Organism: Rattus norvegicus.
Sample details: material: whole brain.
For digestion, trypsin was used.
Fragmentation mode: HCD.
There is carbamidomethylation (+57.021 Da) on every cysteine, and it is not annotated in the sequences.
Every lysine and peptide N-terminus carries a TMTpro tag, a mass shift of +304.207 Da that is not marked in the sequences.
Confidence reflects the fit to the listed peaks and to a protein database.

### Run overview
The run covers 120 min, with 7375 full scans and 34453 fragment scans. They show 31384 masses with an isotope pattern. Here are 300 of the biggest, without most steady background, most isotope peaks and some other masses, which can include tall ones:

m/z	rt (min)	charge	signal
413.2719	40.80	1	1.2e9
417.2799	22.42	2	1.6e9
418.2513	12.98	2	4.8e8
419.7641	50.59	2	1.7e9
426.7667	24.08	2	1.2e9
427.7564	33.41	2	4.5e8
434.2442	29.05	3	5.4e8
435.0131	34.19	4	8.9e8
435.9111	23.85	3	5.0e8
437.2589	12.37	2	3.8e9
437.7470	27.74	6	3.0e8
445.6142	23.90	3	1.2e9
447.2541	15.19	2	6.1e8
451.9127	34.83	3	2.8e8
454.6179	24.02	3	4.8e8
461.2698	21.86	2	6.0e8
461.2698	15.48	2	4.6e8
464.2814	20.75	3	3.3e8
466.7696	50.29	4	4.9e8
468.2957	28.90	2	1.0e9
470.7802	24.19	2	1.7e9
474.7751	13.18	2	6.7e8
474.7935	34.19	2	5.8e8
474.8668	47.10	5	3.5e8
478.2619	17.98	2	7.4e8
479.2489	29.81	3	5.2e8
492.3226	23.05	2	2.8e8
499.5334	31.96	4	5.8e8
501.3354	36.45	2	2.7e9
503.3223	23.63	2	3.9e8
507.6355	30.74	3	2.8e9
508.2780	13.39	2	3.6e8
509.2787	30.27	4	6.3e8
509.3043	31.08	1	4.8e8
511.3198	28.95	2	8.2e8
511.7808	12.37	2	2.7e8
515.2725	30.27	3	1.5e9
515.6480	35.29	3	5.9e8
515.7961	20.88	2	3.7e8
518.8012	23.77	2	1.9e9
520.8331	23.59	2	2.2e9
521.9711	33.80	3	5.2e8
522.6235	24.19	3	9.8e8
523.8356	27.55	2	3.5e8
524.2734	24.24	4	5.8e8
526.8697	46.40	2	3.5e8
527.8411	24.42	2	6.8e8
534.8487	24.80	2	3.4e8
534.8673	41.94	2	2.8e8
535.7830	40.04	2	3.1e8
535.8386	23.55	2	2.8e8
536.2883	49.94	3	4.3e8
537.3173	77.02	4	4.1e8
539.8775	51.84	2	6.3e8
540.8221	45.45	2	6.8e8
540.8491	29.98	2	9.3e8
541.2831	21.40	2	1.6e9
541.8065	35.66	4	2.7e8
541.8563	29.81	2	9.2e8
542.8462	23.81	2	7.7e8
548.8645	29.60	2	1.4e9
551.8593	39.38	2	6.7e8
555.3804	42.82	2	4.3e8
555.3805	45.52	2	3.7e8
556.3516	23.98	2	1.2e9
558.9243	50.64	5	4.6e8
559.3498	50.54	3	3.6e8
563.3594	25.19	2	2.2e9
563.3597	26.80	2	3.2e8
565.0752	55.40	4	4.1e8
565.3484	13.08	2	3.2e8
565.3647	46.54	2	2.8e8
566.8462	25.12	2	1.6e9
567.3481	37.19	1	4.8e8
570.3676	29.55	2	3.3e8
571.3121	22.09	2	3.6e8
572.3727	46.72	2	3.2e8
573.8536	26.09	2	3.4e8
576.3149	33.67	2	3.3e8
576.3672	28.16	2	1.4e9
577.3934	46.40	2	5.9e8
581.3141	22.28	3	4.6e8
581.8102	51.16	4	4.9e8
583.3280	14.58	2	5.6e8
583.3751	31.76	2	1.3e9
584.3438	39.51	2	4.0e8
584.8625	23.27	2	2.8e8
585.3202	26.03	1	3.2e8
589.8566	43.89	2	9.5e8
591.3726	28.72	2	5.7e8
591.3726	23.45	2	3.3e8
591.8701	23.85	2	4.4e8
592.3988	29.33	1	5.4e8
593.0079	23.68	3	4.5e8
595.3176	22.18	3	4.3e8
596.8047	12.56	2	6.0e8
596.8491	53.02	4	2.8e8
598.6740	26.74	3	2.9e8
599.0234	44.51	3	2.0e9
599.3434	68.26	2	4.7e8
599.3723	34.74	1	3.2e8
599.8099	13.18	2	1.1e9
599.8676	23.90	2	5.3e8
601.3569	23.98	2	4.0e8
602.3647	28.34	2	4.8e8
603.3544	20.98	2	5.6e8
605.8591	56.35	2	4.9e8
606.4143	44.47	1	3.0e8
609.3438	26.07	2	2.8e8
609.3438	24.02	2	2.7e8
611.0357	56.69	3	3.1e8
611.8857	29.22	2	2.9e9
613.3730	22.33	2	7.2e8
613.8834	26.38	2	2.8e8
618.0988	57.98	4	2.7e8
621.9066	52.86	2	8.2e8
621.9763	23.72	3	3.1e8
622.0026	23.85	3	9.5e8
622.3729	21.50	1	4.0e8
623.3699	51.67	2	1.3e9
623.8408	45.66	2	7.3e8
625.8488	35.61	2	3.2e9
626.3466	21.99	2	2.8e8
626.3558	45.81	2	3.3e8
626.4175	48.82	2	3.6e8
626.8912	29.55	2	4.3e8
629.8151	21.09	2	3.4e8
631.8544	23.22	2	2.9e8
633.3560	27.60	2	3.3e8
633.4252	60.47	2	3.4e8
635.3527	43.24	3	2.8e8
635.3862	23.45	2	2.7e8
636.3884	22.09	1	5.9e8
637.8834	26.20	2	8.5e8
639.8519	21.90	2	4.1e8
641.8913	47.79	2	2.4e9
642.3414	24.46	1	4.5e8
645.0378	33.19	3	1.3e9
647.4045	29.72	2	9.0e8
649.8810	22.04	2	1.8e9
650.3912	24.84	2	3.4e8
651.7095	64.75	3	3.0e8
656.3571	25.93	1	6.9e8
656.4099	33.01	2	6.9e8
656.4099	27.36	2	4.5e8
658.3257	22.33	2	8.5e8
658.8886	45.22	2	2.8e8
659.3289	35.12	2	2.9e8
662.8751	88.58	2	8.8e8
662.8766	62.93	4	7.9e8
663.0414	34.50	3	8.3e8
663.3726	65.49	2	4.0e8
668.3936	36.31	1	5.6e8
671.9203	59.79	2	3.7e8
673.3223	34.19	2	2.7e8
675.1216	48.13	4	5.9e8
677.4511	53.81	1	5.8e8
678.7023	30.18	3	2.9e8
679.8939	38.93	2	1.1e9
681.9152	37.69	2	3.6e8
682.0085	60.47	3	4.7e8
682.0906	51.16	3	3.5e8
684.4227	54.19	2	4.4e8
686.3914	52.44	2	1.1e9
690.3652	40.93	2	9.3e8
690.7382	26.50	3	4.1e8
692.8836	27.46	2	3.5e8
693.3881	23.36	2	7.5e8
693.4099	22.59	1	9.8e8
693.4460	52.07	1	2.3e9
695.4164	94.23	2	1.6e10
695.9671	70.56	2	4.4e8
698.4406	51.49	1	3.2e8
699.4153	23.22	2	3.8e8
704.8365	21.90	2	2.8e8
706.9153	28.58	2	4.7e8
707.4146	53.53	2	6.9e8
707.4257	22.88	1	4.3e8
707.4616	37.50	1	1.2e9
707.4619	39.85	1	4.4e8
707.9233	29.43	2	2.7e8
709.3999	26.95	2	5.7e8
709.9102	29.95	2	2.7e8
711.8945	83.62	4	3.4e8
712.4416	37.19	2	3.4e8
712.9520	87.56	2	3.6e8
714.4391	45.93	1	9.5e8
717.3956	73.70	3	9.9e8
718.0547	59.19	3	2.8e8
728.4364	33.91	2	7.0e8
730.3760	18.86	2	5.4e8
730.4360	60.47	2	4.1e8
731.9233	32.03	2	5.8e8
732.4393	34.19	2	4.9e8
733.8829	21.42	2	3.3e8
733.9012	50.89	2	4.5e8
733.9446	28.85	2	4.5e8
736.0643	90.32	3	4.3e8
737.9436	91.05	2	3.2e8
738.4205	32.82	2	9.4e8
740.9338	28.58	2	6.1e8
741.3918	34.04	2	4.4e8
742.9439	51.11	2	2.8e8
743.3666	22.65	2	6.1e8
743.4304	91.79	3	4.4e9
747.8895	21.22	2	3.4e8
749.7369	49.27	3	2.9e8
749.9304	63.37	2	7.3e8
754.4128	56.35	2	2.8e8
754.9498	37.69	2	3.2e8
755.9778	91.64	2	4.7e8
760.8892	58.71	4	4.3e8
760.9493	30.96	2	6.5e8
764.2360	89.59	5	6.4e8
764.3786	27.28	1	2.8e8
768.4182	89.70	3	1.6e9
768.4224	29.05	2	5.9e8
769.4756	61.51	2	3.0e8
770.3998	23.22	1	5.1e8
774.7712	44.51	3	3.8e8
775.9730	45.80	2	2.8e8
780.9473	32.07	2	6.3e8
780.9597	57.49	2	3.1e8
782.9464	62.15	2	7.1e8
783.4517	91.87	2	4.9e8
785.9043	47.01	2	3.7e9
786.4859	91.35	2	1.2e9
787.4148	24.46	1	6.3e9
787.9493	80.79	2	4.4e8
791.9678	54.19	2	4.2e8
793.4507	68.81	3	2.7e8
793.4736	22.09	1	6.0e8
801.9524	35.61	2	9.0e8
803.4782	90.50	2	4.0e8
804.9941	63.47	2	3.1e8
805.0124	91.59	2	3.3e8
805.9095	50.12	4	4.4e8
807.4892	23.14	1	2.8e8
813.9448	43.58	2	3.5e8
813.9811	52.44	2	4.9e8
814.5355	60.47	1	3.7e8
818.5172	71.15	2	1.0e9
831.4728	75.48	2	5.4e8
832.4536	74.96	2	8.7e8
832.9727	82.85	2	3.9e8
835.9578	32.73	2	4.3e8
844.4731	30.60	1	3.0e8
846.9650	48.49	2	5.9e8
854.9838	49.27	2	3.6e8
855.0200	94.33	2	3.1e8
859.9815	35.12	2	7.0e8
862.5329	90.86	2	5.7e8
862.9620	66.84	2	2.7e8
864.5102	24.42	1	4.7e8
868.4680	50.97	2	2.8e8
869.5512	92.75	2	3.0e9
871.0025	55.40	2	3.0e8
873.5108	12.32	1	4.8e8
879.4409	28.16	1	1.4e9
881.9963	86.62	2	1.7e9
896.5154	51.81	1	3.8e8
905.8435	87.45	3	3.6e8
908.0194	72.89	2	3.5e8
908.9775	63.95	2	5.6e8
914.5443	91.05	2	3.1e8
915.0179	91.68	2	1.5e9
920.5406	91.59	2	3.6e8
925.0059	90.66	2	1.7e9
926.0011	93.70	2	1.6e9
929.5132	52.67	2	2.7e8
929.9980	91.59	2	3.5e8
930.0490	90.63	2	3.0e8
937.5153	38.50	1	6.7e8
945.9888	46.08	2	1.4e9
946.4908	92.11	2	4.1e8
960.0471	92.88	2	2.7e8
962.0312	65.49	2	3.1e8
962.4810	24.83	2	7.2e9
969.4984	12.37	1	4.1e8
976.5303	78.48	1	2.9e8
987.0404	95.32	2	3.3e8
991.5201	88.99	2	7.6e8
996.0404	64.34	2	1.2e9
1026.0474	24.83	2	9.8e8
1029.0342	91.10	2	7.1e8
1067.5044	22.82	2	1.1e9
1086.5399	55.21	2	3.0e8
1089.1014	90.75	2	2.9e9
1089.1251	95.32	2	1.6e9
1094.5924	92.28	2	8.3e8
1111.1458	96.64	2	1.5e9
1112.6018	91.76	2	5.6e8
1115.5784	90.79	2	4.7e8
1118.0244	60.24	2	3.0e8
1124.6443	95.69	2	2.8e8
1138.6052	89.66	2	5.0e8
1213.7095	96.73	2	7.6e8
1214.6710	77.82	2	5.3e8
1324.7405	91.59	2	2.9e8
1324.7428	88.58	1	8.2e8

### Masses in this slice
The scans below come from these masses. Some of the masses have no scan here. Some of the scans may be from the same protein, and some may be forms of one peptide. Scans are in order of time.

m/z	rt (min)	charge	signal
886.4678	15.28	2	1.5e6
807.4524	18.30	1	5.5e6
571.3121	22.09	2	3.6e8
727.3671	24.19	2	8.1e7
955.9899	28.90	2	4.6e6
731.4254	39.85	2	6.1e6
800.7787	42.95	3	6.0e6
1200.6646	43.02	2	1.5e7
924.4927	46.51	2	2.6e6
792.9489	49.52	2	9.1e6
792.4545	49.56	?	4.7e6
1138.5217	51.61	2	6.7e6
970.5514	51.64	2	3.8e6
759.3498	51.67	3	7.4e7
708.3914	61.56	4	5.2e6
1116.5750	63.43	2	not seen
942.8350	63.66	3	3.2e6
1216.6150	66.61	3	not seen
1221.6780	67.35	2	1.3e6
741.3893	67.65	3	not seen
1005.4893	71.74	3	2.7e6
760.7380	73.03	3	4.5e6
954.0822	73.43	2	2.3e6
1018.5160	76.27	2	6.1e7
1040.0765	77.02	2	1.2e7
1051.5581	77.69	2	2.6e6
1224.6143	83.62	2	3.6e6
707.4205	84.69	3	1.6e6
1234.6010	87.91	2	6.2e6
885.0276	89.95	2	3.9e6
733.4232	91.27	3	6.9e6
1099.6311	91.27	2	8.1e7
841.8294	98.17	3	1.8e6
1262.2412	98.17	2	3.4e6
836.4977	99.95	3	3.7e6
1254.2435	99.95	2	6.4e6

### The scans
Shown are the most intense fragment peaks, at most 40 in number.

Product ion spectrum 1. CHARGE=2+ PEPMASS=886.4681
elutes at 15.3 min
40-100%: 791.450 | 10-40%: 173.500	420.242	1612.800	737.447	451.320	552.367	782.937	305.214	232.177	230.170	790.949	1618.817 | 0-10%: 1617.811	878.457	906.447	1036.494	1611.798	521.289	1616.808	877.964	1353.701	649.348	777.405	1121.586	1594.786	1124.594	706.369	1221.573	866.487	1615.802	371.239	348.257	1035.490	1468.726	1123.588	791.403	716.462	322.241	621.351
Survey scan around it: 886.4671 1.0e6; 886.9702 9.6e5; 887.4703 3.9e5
Proposed peptides:
1) DTQGAEEGQTK	confident
Marked peaks: 305.214 is whole tag; 420.242 is b1+; 451.320 is y1+; 521.289 is b2+; 552.367 is y2+; 621.351 is a3+; 649.348 is b3+; 706.369 is b4+; 737.447 is y4+; 777.405 is b5+; 866.487 is y5+; 877.964 is prec-NH3++; 878.457 is a6+; 906.447 is b6+; 1035.490 is b7+; 1123.588 is y8+; 1124.594 is y8+ 13C

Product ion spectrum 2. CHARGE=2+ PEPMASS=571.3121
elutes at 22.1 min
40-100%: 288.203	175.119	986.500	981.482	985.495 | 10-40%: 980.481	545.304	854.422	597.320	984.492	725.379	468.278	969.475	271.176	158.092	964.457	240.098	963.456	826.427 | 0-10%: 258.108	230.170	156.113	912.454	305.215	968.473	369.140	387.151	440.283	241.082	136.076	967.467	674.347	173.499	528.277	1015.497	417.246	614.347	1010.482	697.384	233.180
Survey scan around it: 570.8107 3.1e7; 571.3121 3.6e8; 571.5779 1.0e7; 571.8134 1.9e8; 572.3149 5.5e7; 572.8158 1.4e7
Proposed peptides:
1) YEAGEIR	probable
Marked peaks: 136.076 is Imm-Y; 158.092 is y1-NH3+; 175.119 is y1+; 240.098 is int(EAG-H2O); 258.108 is int(EAG); 271.176 is y2-NH3+; 288.203 is y2+; 305.215 is whole tag; 387.151 is int(EAGE); 417.246 is y3+; 440.283 is a1+; 468.278 is b1+; 528.277 is y5-NH3+; 545.304 is y5+; 597.320 is b2+; 674.347 is y6+; 697.384 is a4+; 725.379 is b4+; 826.427 is a5+; 854.422 is b5+

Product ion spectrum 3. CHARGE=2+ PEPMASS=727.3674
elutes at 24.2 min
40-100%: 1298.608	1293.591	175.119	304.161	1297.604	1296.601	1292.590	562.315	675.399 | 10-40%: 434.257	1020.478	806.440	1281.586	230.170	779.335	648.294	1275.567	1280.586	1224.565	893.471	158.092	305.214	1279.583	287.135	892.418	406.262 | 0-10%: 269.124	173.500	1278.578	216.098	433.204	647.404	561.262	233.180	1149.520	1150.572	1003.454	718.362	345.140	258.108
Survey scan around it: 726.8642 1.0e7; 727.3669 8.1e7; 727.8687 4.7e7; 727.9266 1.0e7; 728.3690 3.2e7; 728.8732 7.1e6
Proposed peptides:
1) EQLMSQEER	confident
Marked peaks: 158.092 is y1-NH3+; 175.119 is y1+; 216.098 is int(SQ); 258.108 is int(QE); 287.135 is y2-NH3+; 304.161 is y2+; 305.214 is whole tag; 345.140 is int(SQE); 406.262 is a1+; 433.204 is y3+; 434.257 is b1+; 561.262 is y4+; 562.315 is b2+; 647.404 is a3+; 648.294 is y5+; 675.399 is b3+; 718.362 is prec-H2O++; 779.335 is y6+; 806.440 is b4+; 892.418 is y7+; 893.471 is b5+; 1003.454 is y8-NH3+; 1020.478 is y8+; 1150.572 is b7+

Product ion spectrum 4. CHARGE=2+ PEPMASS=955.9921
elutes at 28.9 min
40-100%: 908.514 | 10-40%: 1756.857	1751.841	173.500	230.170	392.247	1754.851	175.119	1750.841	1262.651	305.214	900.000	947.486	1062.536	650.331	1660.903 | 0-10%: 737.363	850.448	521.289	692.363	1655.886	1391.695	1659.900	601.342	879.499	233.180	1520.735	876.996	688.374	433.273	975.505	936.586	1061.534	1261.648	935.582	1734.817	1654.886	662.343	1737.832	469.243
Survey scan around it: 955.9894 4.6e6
Proposed peptides:
1) SEESLSSQASGAGLQR	confident
Marked peaks: 175.119 is y1+; 305.214 is whole tag; 392.247 is b1+; 521.289 is b2+; 601.342 is y6+; 650.331 is b3+; 688.374 is y7+; 737.363 is b4+; 850.448 is b5+; 947.486 is prec-NH3++; 1061.534 is y11+; 1261.648 is y13+

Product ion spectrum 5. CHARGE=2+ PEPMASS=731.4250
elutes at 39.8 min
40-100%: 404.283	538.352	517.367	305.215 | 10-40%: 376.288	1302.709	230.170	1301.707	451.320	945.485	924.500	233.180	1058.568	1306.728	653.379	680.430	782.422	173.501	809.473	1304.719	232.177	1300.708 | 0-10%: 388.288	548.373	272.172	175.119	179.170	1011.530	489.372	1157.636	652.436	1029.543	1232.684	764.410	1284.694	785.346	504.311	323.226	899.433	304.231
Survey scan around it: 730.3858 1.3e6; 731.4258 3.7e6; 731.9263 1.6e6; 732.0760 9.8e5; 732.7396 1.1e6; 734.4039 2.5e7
Proposed peptides:
1) VIYEDSK	confident
Marked peaks: 305.215 is whole tag; 376.288 is a1+; 404.283 is b1+; 451.320 is y1+; 489.372 is a2+; 517.367 is b2+; 538.352 is y2+; 652.436 is a3+; 653.379 is y3+; 680.430 is b3+; 764.410 is y4-H2O+; 782.422 is y4+; 809.473 is b4+; 924.500 is b5+; 945.485 is y5+; 1011.530 is b6+; 1058.568 is y6+

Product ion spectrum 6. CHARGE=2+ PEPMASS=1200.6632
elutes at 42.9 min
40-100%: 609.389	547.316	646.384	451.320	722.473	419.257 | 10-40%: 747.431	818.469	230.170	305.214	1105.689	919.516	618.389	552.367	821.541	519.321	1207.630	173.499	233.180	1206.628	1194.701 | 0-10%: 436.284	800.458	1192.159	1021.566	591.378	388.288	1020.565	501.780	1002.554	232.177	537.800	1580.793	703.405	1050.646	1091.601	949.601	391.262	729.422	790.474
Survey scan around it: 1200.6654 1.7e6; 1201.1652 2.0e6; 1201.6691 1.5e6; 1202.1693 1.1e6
Proposed peptides:
1) NQVTATTADGSTQVIGTK	confident
Marked peaks: 305.214 is whole tag; 391.262 is a1+; 419.257 is b1+; 451.320 is y1+; 519.321 is a2+; 547.316 is b2+; 552.367 is y2+; 591.378 is y3-H2O+; 609.389 is y3+; 618.389 is a3+; 646.384 is b3+; 722.473 is y4+; 729.422 is b4-H2O+; 747.431 is b4+; 790.474 is a5+; 800.458 is b5-H2O+; 818.469 is b5+; 821.541 is y5+; 919.516 is b6+; 949.601 is y6+; 1002.554 is b7-H2O+; 1020.565 is b7+; 1021.566 is b7+ 13C; 1050.646 is y7+; 1091.601 is b8+; 1192.159 is prec-NH3++; 1194.701 is y9+; 1206.628 is b9+; 1207.630 is b9+ 13C

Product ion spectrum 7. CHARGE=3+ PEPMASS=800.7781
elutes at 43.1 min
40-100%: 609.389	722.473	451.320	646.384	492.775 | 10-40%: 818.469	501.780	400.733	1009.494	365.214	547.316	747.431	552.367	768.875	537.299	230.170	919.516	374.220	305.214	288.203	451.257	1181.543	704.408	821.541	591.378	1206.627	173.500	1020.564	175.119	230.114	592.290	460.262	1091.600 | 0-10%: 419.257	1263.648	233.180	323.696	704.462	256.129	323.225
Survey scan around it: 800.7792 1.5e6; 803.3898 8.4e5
Same neutral mass as scan 6, in a different charge state and at about the same time. Recurring here: that scan's b7+, b8+, b9+, y1+, y2+, y3+, y4+ and y5+.
Proposed peptides:
1) NQVTATTADGSTQVIGTK	confident
Marked peaks: 230.114 is int(TQ); 305.214 is whole tag; 419.257 is b1+; 451.320 is y1+; 547.316 is b2+; 552.367 is y2+; 591.378 is y3-H2O+; 609.389 is y3+; 646.384 is b3+; 704.462 is y4-H2O+; 722.473 is y4+; 747.431 is b4+; 818.469 is b5+; 821.541 is y5+; 919.516 is b6+; 1020.564 is b7+; 1091.600 is b8+; 1206.627 is b9+; 1263.648 is b10+

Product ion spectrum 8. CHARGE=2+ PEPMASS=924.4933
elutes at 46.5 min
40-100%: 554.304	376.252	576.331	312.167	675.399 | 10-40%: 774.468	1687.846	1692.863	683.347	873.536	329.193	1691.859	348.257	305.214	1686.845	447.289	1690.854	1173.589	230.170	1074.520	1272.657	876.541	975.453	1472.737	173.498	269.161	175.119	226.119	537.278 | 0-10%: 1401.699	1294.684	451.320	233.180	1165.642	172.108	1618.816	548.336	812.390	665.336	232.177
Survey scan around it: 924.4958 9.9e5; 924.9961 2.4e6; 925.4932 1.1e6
Proposed peptides:
1) AAEVVVYEEPQPGR	confident
Marked peaks: 175.119 is y1+; 226.119 is int(PQ); 305.214 is whole tag; 312.167 is y3-NH3+; 329.193 is y3+; 348.257 is a1+; 376.252 is b1+; 447.289 is b2+; 537.278 is y5-NH3+; 548.336 is a3+; 554.304 is y5+; 576.331 is b3+; 665.336 is y6-H2O+; 675.399 is b4+; 683.347 is y6+; 774.468 is b5+; 812.390 is y7+; 873.536 is b6+; 975.453 is y8+; 1074.520 is y9+; 1165.642 is b8+; 1173.589 is y10+; 1272.657 is y11+; 1294.684 is b9+; 1401.699 is y12+; 1472.737 is y13+

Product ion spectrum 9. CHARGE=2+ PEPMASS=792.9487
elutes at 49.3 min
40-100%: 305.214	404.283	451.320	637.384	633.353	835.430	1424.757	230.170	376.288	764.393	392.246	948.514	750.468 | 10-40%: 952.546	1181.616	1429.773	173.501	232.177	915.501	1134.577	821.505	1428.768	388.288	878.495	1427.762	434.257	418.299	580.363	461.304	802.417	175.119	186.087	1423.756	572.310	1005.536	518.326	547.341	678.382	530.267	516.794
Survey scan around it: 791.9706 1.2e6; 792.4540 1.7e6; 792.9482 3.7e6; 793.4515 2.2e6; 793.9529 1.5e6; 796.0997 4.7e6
Proposed peptides:
1) VGGDMALGEK	confident
Marked peaks: 305.214 is whole tag; 376.288 is a1+; 404.283 is b1+; 451.320 is y1+; 461.304 is b2+; 518.326 is b3+; 580.363 is y2+; 633.353 is b4+; 637.384 is y3+; 750.468 is y4+; 764.393 is b5+; 821.505 is y5+; 835.430 is b6+; 948.514 is b7+; 952.546 is y6+; 1005.536 is b8+; 1134.577 is b9+; 1181.616 is y9+

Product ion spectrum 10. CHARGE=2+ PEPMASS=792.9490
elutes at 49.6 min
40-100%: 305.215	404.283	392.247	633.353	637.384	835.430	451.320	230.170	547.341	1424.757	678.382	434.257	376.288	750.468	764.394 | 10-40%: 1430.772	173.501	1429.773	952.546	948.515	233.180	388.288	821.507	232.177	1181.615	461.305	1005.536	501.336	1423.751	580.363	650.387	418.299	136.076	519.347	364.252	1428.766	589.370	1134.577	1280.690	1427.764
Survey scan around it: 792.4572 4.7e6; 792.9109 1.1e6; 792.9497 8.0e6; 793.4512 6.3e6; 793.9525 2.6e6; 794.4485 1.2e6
Same precursor as scan 9 and at about the same time. Shared peaks include that scan's b9+, y1+, y2+, y3+, y4+, y5+, y6+ and y9+.
Proposed peptides:
1) VGGDMALGEK	confident
Marked peaks: 305.215 is whole tag; 376.288 is a1+; 404.283 is b1+; 451.320 is y1+; 461.305 is b2+; 580.363 is y2+; 633.353 is b4+; 637.384 is y3+; 750.468 is y4+; 764.394 is b5+; 821.507 is y5+; 835.430 is b6+; 948.515 is b7+; 952.546 is y6+; 1005.536 is b8+; 1134.577 is b9+; 1181.615 is y9+

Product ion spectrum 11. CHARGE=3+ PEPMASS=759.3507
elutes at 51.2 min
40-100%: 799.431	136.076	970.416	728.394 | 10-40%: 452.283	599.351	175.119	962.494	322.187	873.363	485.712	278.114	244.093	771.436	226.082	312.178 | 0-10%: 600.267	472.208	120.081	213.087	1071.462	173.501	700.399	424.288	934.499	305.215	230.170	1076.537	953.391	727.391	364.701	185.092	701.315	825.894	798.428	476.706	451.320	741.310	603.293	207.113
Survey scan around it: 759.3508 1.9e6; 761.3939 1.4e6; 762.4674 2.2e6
Proposed peptides:
1) FFEAYNETPDGTQCHR	confident
Marked peaks: 120.081 is Imm-F; 136.076 is Imm-Y; 175.119 is y1+; 185.092 is int(PD-CO); 213.087 is int(PD); 226.082 is int(NE-H2O); 244.093 is int(NE); 278.114 is int(YN); 305.215 is whole tag; 312.178 is y2+; 424.288 is a1+; 452.283 is b1+; 472.208 is y3+; 476.706 is y8-H2O++; 485.712 is y8++; 599.351 is b2+; 600.267 is y4+; 700.399 is a3+; 701.315 is y5+; 728.394 is b3+; 741.310 is y6-NH3+; 771.436 is a4+; 799.431 is b4+; 873.363 is y7+; 934.499 is a5+; 953.391 is y8-NH3+; 962.494 is b5+; 970.416 is y8+; 1071.462 is y9+; 1076.537 is b6+

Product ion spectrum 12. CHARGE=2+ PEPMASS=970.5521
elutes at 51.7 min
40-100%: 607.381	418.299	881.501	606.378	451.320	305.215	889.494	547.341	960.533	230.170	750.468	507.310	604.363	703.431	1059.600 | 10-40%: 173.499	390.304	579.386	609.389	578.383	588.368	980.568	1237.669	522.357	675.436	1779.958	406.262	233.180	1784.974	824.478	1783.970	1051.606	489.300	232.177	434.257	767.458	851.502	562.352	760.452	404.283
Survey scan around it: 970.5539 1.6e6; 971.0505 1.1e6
Proposed peptides:
1) LEGVGEAVGGGTSAK	confident
Marked peaks: 305.215 is whole tag; 390.304 is a1+; 418.299 is b1+; 451.320 is y1+; 522.357 is y2+; 547.341 is b2+; 604.363 is b3+; 609.389 is y3+; 675.436 is a4+; 703.431 is b4+; 760.452 is b5+; 767.458 is y5+; 824.478 is y6+; 881.501 is y7+; 889.494 is b6+; 960.533 is b7+; 980.568 is y8+; 1051.606 is y9+; 1059.600 is b8+; 1237.669 is y11+

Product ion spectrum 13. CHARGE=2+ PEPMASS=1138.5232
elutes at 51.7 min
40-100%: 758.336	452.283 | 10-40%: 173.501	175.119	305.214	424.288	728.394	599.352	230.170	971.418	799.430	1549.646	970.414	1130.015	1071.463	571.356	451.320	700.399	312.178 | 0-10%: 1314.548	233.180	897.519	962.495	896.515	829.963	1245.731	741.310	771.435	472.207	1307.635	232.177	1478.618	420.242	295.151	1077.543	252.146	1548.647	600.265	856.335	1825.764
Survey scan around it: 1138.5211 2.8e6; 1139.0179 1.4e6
The same neutral mass as scan 11, at another charge. Recurring here: that scan's b4+, b5+, y1+, y2+, y3+, y4+, y8+ and y9+.
Proposed peptides:
1) FFEAYNETPDGTQCHR	confident
Marked peaks: 175.119 is y1+; 295.151 is y2-NH3+; 305.214 is whole tag; 312.178 is y2+; 424.288 is a1+; 452.283 is b1+; 472.207 is y3+; 571.356 is a2+; 599.352 is b2+; 600.265 is y4+; 700.399 is a3+; 728.394 is b3+; 741.310 is y6-NH3+; 758.336 is y6+; 771.435 is a4+; 799.430 is b4+; 856.335 is y7-NH3+; 962.495 is b5+; 970.414 is y8+; 971.418 is y8+ 13C; 1071.463 is y9+; 1130.015 is prec-NH3++; 1314.548 is y11+; 1548.647 is y13+

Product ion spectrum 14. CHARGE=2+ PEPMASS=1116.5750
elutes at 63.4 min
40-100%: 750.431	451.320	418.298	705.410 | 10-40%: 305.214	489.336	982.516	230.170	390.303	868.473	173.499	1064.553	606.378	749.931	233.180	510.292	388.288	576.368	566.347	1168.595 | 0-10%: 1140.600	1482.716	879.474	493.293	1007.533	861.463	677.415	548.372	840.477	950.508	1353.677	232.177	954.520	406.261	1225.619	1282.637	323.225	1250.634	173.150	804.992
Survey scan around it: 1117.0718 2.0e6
Proposed peptides:
1) LASEYNWGGAEPSDK	confident
Marked peaks: 305.214 is whole tag; 390.303 is a1+; 418.298 is b1+; 451.320 is y1+; 489.336 is b2+; 548.372 is a3+; 566.347 is y2+; 576.368 is b3+; 677.415 is a4+; 705.410 is b4+; 750.431 is y4+; 840.477 is a5+; 861.463 is y5-H2O+; 868.473 is b5+; 879.474 is y5+; 950.508 is y6+; 954.520 is a6+; 982.516 is b6+; 1007.533 is y7+; 1064.553 is y8+; 1140.600 is a7+; 1168.595 is b7+; 1225.619 is b8+; 1250.634 is y9+; 1282.637 is b9+; 1353.677 is b10+; 1482.716 is b11+

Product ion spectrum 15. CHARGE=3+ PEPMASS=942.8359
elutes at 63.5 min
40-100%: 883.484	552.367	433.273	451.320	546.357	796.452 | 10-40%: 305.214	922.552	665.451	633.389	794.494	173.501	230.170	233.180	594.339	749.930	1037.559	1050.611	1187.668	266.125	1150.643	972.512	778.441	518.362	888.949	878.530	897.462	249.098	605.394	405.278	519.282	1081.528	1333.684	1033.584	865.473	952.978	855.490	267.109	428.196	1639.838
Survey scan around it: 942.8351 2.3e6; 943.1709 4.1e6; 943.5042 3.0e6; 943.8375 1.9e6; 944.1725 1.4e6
Proposed peptides:
1) QISYSPGICSIEHQQEITK	confident
Marked peaks: 249.098 is int(EH-H2O); 266.125 is int(HQ); 267.109 is int(EH); 305.214 is whole tag; 405.278 is a1+; 428.196 is int(PGIC); 433.273 is b1+; 451.320 is y1+; 518.362 is a2+; 546.357 is b2+; 552.367 is y2+; 594.339 is y7++; 605.394 is a3+; 633.389 is b3+; 665.451 is y3+; 778.441 is b4-H2O+; 794.494 is y4+; 796.452 is b4+; 855.490 is a5+; 865.473 is b5-H2O+; 883.484 is b5+; 888.949 is b13++; 922.552 is y5+; 952.978 is b14++; 972.512 is y14++; 1033.584 is y6-NH3+; 1037.559 is b7+; 1050.611 is y6+; 1081.528 is b16++; 1150.643 is b8+; 1187.668 is y7+; 1639.838 is b12+

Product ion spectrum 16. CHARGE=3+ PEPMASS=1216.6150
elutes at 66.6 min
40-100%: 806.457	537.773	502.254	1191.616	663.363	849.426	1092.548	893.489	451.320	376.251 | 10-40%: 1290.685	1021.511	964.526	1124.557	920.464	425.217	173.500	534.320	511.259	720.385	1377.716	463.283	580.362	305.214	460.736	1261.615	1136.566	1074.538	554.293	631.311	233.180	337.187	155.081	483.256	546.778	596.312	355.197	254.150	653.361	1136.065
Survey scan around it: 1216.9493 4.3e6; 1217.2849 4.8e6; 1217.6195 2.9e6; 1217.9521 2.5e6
Proposed peptides:
1) ASAEGEATAVVSPGVTQAVVEEHCASPEEK	confident
Marked peaks: 155.081 is int(PG); 254.150 is int(PGV); 305.214 is whole tag; 355.197 is int(PGVT); 376.251 is b1+; 451.320 is y1+; 463.283 is b2+; 483.256 is int(PGVTQ); 534.320 is b3+; 554.293 is int(PGVTQA); 580.362 is y2+; 631.311 is y8++; 663.363 is b4+; 720.385 is b5+; 806.457 is y4+; 849.426 is b6+; 893.489 is y5+; 920.464 is b7+; 964.526 is y6+; 1021.511 is b8+; 1074.538 is b9-H2O+; 1092.548 is b9+; 1124.557 is y7+; 1136.065 is y18++; 1136.566 is y18++ 13C; 1191.616 is b10+; 1261.615 is y8+; 1290.685 is b11+; 1377.716 is b12+

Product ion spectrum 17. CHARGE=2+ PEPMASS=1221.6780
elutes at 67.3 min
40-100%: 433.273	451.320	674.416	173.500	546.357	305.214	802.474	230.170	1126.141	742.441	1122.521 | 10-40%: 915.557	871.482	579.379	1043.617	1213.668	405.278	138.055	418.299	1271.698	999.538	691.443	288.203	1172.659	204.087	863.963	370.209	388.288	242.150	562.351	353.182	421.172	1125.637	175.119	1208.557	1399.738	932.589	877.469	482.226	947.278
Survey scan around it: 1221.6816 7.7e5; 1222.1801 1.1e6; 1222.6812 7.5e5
Proposed peptides:
1) QLQQLQEGTLQEYQK	confident
Marked peaks: 242.150 is int(LQ); 305.214 is whole tag; 370.209 is int(LQQ); 405.278 is a1+; 421.172 is int(QEY); 433.273 is b1+; 451.320 is y1+; 546.357 is b2+; 562.351 is y2-NH3+; 579.379 is y2+; 674.416 is b3+; 742.441 is y3+; 802.474 is b4+; 871.482 is y4+; 915.557 is b5+; 999.538 is y5+; 1043.617 is b6+; 1172.659 is b7+; 1213.668 is y7+; 1399.738 is y9+

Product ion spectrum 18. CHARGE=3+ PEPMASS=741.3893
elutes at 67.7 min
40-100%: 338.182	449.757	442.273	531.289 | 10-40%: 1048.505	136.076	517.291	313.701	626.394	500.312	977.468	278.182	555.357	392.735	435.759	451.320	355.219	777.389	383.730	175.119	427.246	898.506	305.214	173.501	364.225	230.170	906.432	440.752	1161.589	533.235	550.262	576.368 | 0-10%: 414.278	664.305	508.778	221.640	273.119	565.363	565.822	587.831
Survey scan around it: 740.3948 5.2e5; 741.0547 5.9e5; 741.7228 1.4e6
Proposed peptides:
1) HLATGNYLAAELNPDYR	confident
Marked peaks: 136.076 is Imm-Y; 175.119 is y1+; 221.640 is b1++; 273.119 is int(TGN); 278.182 is b2++; 305.214 is whole tag; 313.701 is b3++; 338.182 is y2+; 355.219 is b4-H2O++; 364.225 is b4++; 383.730 is b5-H2O++; 392.735 is b5++; 414.278 is a1+; 440.752 is b6-H2O++; 442.273 is b1+; 449.757 is b6++; 531.289 is b7++; 533.235 is y4-NH3+; 550.262 is y4+; 555.357 is b2+; 587.831 is b8++; 626.394 is b3+; 664.305 is y5+; 777.389 is y6+; 898.506 is b6+; 906.432 is y7+; 977.468 is y8+; 1048.505 is y9+; 1161.589 is y10+

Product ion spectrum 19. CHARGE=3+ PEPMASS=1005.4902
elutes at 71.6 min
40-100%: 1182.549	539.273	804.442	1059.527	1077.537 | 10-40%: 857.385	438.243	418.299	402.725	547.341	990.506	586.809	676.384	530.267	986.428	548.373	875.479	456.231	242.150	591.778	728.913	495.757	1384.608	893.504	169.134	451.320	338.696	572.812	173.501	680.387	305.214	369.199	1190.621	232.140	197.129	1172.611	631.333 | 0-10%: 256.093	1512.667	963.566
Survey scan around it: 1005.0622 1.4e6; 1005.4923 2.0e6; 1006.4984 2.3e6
Proposed peptides:
1) LEEQADSIAGAIQSDPVEGSQESHGR	confident
Marked peaks: 169.134 is int(PV-CO); 197.129 is int(PV); 232.140 is y2+; 242.150 is int(IQ); 305.214 is whole tag; 369.199 is y3+; 418.299 is b1+; 456.231 is y4+; 547.341 is b2+; 591.778 is y11++; 676.384 is b3+; 804.442 is b4+; 857.385 is y8+; 875.479 is b5+; 986.428 is y9+; 990.506 is b6+; 1059.527 is b7-H2O+; 1077.537 is b7+; 1172.611 is b8-H2O+; 1182.549 is y11+; 1190.621 is b8+; 1384.608 is y13+; 1512.667 is y14+

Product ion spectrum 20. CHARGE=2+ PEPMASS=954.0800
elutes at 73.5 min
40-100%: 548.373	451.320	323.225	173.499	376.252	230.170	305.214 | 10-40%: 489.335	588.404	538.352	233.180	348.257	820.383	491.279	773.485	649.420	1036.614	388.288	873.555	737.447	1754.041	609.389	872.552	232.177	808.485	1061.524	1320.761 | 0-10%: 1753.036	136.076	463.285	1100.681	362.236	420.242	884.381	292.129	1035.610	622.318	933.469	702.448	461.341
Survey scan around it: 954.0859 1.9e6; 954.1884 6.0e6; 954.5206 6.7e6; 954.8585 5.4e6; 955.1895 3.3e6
Proposed peptides:
1) ALVGGAVGGLAGAASK	confident
Marked peaks: 305.214 is whole tag; 348.257 is a1+; 376.252 is b1+; 451.320 is y1+; 461.341 is a2+; 489.335 is b2+; 538.352 is y2+; 588.404 is b3+; 609.389 is y3+; 702.448 is b5+; 737.447 is y5+; 773.485 is b6+; 808.485 is y6+; 872.552 is b7+; 873.555 is b7+ 13C; 1035.610 is y9+

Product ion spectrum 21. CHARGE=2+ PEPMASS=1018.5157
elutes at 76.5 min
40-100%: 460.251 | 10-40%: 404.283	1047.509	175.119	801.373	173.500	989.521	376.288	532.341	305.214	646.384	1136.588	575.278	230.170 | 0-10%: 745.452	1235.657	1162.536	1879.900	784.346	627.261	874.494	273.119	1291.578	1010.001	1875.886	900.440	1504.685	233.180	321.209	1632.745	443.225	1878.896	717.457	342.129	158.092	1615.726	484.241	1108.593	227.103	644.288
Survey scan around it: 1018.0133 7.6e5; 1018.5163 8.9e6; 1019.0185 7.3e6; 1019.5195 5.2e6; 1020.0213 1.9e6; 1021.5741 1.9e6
Proposed peptides:
1) VQNVEDFVPEDGLDR	confident
Marked peaks: 158.092 is y1-NH3+; 175.119 is y1+; 227.103 is int(PE); 273.119 is y2-NH3+; 305.214 is whole tag; 342.129 is int(PED); 376.288 is a1+; 404.283 is b1+; 443.225 is y4-NH3+; 460.251 is y4+; 532.341 is b2+; 575.278 is y5+; 627.261 is int(PEDGLD); 646.384 is b3+; 717.457 is a4+; 745.452 is b4+; 784.346 is y7-NH3+; 801.373 is y7+; 874.494 is b5+; 900.440 is y8+; 989.521 is b6+; 1010.001 is prec-NH3++; 1047.509 is y9+; 1108.593 is a7+; 1136.588 is b7+; 1162.536 is y10+; 1235.657 is b8+; 1291.578 is y11+; 1504.685 is y13+; 1615.726 is y14-NH3+; 1632.745 is y14+

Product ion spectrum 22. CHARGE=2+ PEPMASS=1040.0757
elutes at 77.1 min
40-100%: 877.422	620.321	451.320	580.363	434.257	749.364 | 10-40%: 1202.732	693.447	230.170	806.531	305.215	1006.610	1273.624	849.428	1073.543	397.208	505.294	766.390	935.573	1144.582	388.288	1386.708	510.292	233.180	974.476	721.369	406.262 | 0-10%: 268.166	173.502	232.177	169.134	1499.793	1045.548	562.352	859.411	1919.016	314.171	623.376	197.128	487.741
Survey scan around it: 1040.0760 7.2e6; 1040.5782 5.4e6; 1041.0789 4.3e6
Proposed peptides:
1) EADEQPVAELIEK	confident
Marked peaks: 169.134 is int(PV-CO); 197.128 is int(PV); 268.166 is int(PVA); 305.215 is whole tag; 314.171 is int(AEL); 397.208 is int(PVAE); 406.262 is a1+; 434.257 is b1+; 451.320 is y1+; 505.294 is b2+; 510.292 is int(PVAEL); 562.352 is y2-H2O+; 580.363 is y2+; 620.321 is b3+; 623.376 is int(PVAELI); 693.447 is y3+; 721.369 is a4+; 749.364 is b4+; 806.531 is y4+; 849.428 is a5+; 859.411 is b5-H2O+; 877.422 is b5+; 935.573 is y5+; 974.476 is b6+; 1006.610 is y6+; 1045.548 is a7+; 1073.543 is b7+; 1144.582 is b8+; 1202.732 is y8+; 1273.624 is b9+; 1386.708 is b10+; 1499.793 is b11+

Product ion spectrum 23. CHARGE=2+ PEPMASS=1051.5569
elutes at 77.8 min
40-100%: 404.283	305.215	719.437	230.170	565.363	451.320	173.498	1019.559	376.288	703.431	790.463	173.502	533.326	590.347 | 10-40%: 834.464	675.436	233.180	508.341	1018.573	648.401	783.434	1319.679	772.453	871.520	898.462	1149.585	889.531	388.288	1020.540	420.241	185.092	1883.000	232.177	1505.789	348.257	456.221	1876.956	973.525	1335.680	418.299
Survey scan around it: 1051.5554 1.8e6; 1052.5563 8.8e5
Proposed peptides:
1) VEGLSVEWDAM[+15.9949]GGK	confident
Marked peaks: 305.215 is whole tag; 376.288 is a1+; 404.283 is b1+; 451.320 is y1+; 508.341 is y2+; 533.326 is b2+; 565.363 is y3+; 590.347 is b3+; 648.401 is y4-CH4SO+; 675.436 is a4+; 703.431 is b4+; 719.437 is y5-CH4SO+; 772.453 is b5-H2O+; 783.434 is y5+; 790.463 is b5+; 834.464 is y6-CH4SO+; 871.520 is b6-H2O+; 889.531 is b6+; 898.462 is y6+; 1018.573 is b7+; 1019.559 is prec-CH4SO++; 1020.540 is y7-CH4SO+; 1149.585 is y8-CH4SO+; 1319.679 is b9+; 1335.680 is y10-CH4SO+; 1505.789 is y12-CH4SO+

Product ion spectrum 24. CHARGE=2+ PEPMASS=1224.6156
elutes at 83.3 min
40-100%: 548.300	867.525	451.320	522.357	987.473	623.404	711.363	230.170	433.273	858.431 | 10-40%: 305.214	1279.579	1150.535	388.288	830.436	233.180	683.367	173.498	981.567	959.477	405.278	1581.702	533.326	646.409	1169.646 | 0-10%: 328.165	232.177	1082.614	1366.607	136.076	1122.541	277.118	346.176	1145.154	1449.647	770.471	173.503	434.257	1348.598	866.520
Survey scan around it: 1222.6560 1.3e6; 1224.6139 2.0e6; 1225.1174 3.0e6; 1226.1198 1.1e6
Proposed peptides:
1) QDYFEYESTNPFTAK	confident
Marked peaks: 136.076 is Imm-Y; 277.118 is int(FE); 305.214 is whole tag; 328.165 is int(PFT-H2O); 346.176 is int(PFT); 405.278 is a1+; 433.273 is b1+; 451.320 is y1+; 522.357 is y2+; 548.300 is b2+; 623.404 is y3+; 683.367 is a3+; 711.363 is b3+; 770.471 is y4+; 830.436 is a4+; 858.431 is b4+; 867.525 is y5+; 959.477 is a5+; 981.567 is y6+; 987.473 is b5+; 1082.614 is y7+; 1122.541 is a6+; 1150.535 is b6+; 1169.646 is y8+; 1279.579 is b7+; 1348.598 is b8-H2O+; 1366.607 is b8+; 1449.647 is b9-H2O+; 1581.702 is b10+

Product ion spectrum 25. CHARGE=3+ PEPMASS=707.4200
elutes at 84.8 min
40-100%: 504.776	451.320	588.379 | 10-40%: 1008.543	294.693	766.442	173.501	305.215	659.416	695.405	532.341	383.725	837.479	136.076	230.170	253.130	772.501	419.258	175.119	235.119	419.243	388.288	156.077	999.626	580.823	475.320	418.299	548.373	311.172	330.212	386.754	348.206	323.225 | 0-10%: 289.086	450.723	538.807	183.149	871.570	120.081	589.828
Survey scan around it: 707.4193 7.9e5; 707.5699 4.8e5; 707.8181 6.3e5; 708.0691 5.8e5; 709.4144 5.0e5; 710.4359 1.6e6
Proposed peptides:
1) NLYAANGIGAVLAHK	confident
Marked peaks: 136.076 is Imm-Y; 294.693 is y2++; 305.215 is whole tag; 330.212 is y3++; 386.754 is y4++; 419.258 is b1+; 451.320 is y1+; 532.341 is b2+; 588.379 is y2+; 659.416 is y3+; 695.405 is b3+; 766.442 is b4+; 772.501 is y4+; 837.479 is b5+; 871.570 is y5+; 999.626 is y7+; 1008.543 is b7+

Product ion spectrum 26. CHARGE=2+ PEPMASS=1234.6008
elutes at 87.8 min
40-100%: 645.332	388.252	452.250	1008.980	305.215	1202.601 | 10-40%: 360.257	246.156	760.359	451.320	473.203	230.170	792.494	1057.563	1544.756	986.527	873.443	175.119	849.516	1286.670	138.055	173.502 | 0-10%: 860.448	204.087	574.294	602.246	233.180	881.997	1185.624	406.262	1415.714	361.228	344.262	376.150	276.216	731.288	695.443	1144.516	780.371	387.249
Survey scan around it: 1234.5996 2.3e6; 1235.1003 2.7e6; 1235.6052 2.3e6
Proposed peptides:
1) M[+15.9949]PPYDEETQAIIDAAQEAR	confident
Marked peaks: 175.119 is y1+; 246.156 is y2+; 305.215 is whole tag; 376.150 is int(PYD); 452.250 is b1+; 473.203 is int(PPYD); 574.294 is y5+; 602.246 is int(PPYDE); 645.332 is y6+; 731.288 is int(PPYDEE); 760.359 is y7+; 860.448 is b5-CH4SO+; 873.443 is y8+; 986.527 is y9+; 1008.980 is y18++; 1057.563 is y10+; 1185.624 is y11+; 1202.601 is prec-CH4SO++; 1286.670 is y12+; 1415.714 is y13+; 1544.756 is y14+

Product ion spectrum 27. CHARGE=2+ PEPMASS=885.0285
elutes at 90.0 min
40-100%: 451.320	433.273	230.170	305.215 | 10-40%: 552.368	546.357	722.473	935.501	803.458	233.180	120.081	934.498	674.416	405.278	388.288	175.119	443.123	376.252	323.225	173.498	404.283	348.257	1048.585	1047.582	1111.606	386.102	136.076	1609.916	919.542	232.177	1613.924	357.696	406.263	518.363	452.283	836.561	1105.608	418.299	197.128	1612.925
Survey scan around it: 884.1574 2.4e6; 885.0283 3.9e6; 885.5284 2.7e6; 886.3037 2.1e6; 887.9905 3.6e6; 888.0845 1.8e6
Proposed peptides:
1) QIQEMLGLTK	confident
Marked peaks: 305.215 is whole tag; 405.278 is a1+; 433.273 is b1+; 451.320 is y1+; 518.363 is a2+; 546.357 is b2+; 552.368 is y2+; 674.416 is b3+; 722.473 is y4+; 803.458 is b4+; 934.498 is b5+; 1047.582 is b6+; 1048.585 is b6+ 13C

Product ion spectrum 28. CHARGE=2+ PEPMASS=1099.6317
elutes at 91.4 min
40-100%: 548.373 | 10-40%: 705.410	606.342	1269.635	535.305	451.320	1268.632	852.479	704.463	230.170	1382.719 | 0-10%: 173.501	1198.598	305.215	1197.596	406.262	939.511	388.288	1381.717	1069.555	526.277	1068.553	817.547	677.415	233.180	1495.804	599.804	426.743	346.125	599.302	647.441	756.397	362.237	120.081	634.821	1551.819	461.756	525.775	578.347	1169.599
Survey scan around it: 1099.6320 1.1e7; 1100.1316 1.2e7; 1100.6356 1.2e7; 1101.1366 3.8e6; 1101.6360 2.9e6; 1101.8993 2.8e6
Proposed peptides:
1) TEAVFSEEALIGVPK	confident
Marked peaks: 120.081 is Imm-F; 305.215 is whole tag; 346.125 is int(SEE); 406.262 is b1+; 451.320 is y1+; 535.305 is b2+; 548.373 is y2+; 578.347 is a3+; 606.342 is b3+; 647.441 is y3+; 677.415 is a4+; 704.463 is y4+; 705.410 is b4+; 817.547 is y5+; 852.479 is b5+; 939.511 is b6+; 1068.553 is b7+; 1069.555 is b7+ 13C; 1169.599 is a8+; 1197.596 is b8+; 1198.598 is b8+ 13C; 1268.632 is b9+; 1269.635 is b9+ 13C; 1381.717 is b10+; 1551.819 is b12+

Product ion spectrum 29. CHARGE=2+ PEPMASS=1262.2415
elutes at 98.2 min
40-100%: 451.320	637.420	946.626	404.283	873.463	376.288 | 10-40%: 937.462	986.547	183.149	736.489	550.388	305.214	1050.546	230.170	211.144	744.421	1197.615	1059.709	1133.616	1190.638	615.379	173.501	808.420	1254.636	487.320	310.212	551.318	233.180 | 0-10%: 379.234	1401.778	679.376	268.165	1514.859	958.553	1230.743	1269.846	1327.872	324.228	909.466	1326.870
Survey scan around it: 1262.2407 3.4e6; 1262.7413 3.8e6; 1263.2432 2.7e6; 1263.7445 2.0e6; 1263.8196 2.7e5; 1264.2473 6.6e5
Proposed peptides:
1) VM[+15.9949]QEEIFGPILPIVSVK	confident
Marked peaks: 183.149 is int(PI-CO); 211.144 is int(PI); 268.165 is int(GPI); 305.214 is whole tag; 310.212 is int(PIV); 324.228 is int(PIL); 376.288 is a1+; 404.283 is b1+; 451.320 is y1+; 487.320 is b2-CH4SO+; 550.388 is y2+; 551.318 is b2+; 615.379 is b3-CH4SO+; 637.420 is y3+; 679.376 is b3+; 736.489 is y4+; 744.421 is b4-CH4SO+; 808.420 is b4+; 873.463 is b5-CH4SO+; 909.466 is a5+; 937.462 is b5+; 946.626 is y6+; 986.547 is b6-CH4SO+; 1050.546 is b6+; 1059.709 is y7+; 1133.616 is b7-CH4SO+; 1190.638 is b8-CH4SO+; 1197.615 is b7+; 1254.636 is b8+; 1269.846 is y9+; 1326.870 is y10+; 1327.872 is y10+ 13C

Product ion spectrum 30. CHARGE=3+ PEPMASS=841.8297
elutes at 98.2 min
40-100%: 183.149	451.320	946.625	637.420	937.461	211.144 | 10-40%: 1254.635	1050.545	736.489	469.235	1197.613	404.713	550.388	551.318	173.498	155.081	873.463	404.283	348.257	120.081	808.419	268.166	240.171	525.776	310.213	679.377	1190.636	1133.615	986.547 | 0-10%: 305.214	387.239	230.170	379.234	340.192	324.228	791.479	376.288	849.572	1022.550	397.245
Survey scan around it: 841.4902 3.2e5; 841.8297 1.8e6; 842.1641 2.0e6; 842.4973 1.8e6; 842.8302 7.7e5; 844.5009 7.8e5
Same neutral mass as scan 29, at another charge and at about the same time. The peaks in common include that scan's b6+, b7+, b8+, y1+, y2+, y3+, y4+ and y6+.
Proposed peptides:
1) VM[+15.9949]QEEIFGPILPIVSVK	confident
Marked peaks: 120.081 is Imm-F; 155.081 is int(GP); 183.149 is int(PI-CO); 211.144 is int(PI); 268.166 is int(GPI); 305.214 is whole tag; 310.213 is int(PIV); 324.228 is int(PIL); 376.288 is a1+; 397.245 is int(PIVS); 404.283 is b1+; 451.320 is y1+; 550.388 is y2+; 551.318 is b2+; 637.420 is y3+; 679.377 is b3+; 736.489 is y4+; 808.419 is b4+; 849.572 is y5+; 873.463 is b5-CH4SO+; 937.461 is b5+; 946.625 is y6+; 986.547 is b6-CH4SO+; 1022.550 is a6+; 1050.545 is b6+; 1133.615 is b7-CH4SO+; 1190.636 is b8-CH4SO+; 1197.613 is b7+; 1254.635 is b8+

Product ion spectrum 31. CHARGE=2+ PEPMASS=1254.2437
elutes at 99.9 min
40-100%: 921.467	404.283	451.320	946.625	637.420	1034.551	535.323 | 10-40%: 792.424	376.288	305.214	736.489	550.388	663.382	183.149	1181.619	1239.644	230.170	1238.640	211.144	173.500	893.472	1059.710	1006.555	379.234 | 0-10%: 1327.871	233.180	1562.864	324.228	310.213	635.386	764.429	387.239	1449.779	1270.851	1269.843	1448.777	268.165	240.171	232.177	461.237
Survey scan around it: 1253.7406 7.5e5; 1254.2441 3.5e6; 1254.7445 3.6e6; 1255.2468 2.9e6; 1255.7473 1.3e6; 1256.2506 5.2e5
Against scan 30, the neutral mass is about 15.99 Da lighter. Shared peaks include scan 30's b1+, y1+, y2+, y3+, y4+ and y6+. Moved by the same mass: scan 30's b2+ to 535.323, b3+ to 663.382, b4+ to 792.424, b5+ to 921.467, b6+ to 1034.551.
Proposed peptides:
1) VMQEEIFGPILPIVSVK	confident
Marked peaks: 183.149 is int(PI-CO); 211.144 is int(PI); 268.165 is int(GPI); 305.214 is whole tag; 310.213 is int(PIV); 324.228 is int(PIL); 376.288 is a1+; 404.283 is b1+; 451.320 is y1+; 535.323 is b2+; 550.388 is y2+; 635.386 is a3+; 637.420 is y3+; 663.382 is b3+; 736.489 is y4+; 764.429 is a4+; 792.424 is b4+; 893.472 is a5+; 921.467 is b5+; 946.625 is y6+; 1006.555 is a6+; 1034.551 is b6+; 1059.710 is y7+; 1181.619 is b7+; 1238.640 is b8+; 1239.644 is b8+ 13C; 1269.843 is y9+; 1270.851 is y9+ 13C; 1448.777 is b10+; 1449.779 is b10+ 13C

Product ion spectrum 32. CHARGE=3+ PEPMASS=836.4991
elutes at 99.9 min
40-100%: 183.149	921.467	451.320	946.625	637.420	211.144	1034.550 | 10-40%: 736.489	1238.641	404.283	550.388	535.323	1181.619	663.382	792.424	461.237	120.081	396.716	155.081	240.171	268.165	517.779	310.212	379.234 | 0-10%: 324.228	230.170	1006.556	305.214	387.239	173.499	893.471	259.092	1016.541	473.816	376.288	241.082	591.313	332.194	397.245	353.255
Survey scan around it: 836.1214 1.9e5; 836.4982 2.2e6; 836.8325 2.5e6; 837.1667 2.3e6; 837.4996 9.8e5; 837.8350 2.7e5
Same neutral mass as scan 31, at another charge and at about the same time. The peaks in common include scan 31's b6+, b7+, b8+, y1+, y2+, y3+, y4+ and y6+.
Proposed peptides:
1) VMQEEIFGPILPIVSVK	confident
Marked peaks: 120.081 is Imm-F; 155.081 is int(GP); 183.149 is int(PI-CO); 211.144 is int(PI); 241.082 is int(EE-H2O); 259.092 is int(EE); 268.165 is int(GPI); 305.214 is whole tag; 310.212 is int(PIV); 324.228 is int(PIL); 376.288 is a1+; 397.245 is int(PIVS); 404.283 is b1+; 451.320 is y1+; 473.816 is y6++; 535.323 is b2+; 550.388 is y2+; 637.420 is y3+; 663.382 is b3+; 736.489 is y4+; 792.424 is b4+; 893.471 is a5+; 921.467 is b5+; 946.625 is y6+; 1006.556 is a6+; 1016.541 is b6-H2O+; 1034.550 is b6+; 1181.619 is b7+; 1238.641 is b8+

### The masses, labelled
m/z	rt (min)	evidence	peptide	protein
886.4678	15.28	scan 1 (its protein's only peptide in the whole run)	DTQGAEEGQTK	Similar to KIAA2019 protein (Predicted) (A6KBW4) (rests on one peptide)
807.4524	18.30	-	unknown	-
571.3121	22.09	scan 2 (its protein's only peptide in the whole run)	YEAGEIR	Slco3a1 (rests on one peptide)
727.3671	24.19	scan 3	EQLMSQEER	Gnl1
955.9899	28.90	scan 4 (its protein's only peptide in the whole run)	SEESLSSQASGAGLQR	Arhgap33 (rests on one peptide)
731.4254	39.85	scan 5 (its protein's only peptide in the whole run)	VIYEDSK	RCG36607 (A6JSE0) (rests on one peptide)
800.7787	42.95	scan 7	NQVTATTADGSTQVIGTK	Dld
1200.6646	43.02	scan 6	NQVTATTADGSTQVIGTK	Dld
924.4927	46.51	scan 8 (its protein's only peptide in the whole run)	AAEVVVYEEPQPGR	Tprn (rests on one peptide)
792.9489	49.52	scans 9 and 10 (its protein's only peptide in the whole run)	VGGDMALGEK	Ahnak2 (rests on one peptide)
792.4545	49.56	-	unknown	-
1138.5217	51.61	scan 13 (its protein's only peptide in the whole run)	FFEAYNETPDGTQCHR	Ndufa11 (rests on one peptide)
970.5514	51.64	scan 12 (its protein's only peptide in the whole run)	LEGVGEAVGGGTSAK	Golga4 (rests on one peptide)
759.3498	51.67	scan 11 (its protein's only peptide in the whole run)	FFEAYNETPDGTQCHR	Ndufa11 (rests on one peptide)
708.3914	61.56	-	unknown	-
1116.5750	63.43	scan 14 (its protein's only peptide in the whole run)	LASEYNWGGAEPSDK	Scyl1 (rests on one peptide)
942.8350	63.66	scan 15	QISYSPGICSIEHQQEITK	Cdc42bpa
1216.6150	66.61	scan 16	ASAEGEATAVVSPGVTQAVVEEHCASPEEK	Map1b
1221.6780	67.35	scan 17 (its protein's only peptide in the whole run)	QLQQLQEGTLQEYQK	Suds3 (rests on one peptide)
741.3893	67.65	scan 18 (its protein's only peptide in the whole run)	HLATGNYLAAELNPDYR	Itpr2 (rests on one peptide)
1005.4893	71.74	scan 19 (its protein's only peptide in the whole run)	LEEQADSIAGAIQSDPVEGSQESHGR	Ptprn2 (rests on one peptide)
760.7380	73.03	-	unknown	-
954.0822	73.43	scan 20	ALVGGAVGGLAGAASK	Vps13a
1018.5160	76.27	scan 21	VQNVEDFVPEDGLDR	Rabl6
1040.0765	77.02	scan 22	EADEQPVAELIEK	Tacc1
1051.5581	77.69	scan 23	VEGLSVEWDAM[+15.9949]GGK	Fsd1
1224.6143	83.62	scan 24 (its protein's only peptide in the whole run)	QDYFEYESTNPFTAK	Rab11fip2 (rests on one peptide)
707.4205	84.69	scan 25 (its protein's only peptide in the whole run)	NLYAANGIGAVLAHK	Ctr9 (rests on one peptide)
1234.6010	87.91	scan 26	M[+15.9949]PPYDEETQAIIDAAQEAR	Prkcsh
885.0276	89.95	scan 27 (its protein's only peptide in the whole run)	QIQEMLGLTK	Sec23b (rests on one peptide)
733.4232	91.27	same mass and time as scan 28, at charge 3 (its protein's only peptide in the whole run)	TEAVFSEEALIGVPK	Mecr (rests on one peptide)
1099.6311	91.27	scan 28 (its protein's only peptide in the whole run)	TEAVFSEEALIGVPK	Mecr (rests on one peptide)
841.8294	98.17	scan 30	VM[+15.9949]QEEIFGPILPIVSVK	Aldh3a2
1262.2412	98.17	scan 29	VM[+15.9949]QEEIFGPILPIVSVK	Aldh3a2
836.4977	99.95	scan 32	VMQEEIFGPILPIVSVK	Aldh3a2
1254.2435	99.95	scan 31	VMQEEIFGPILPIVSVK	Aldh3a2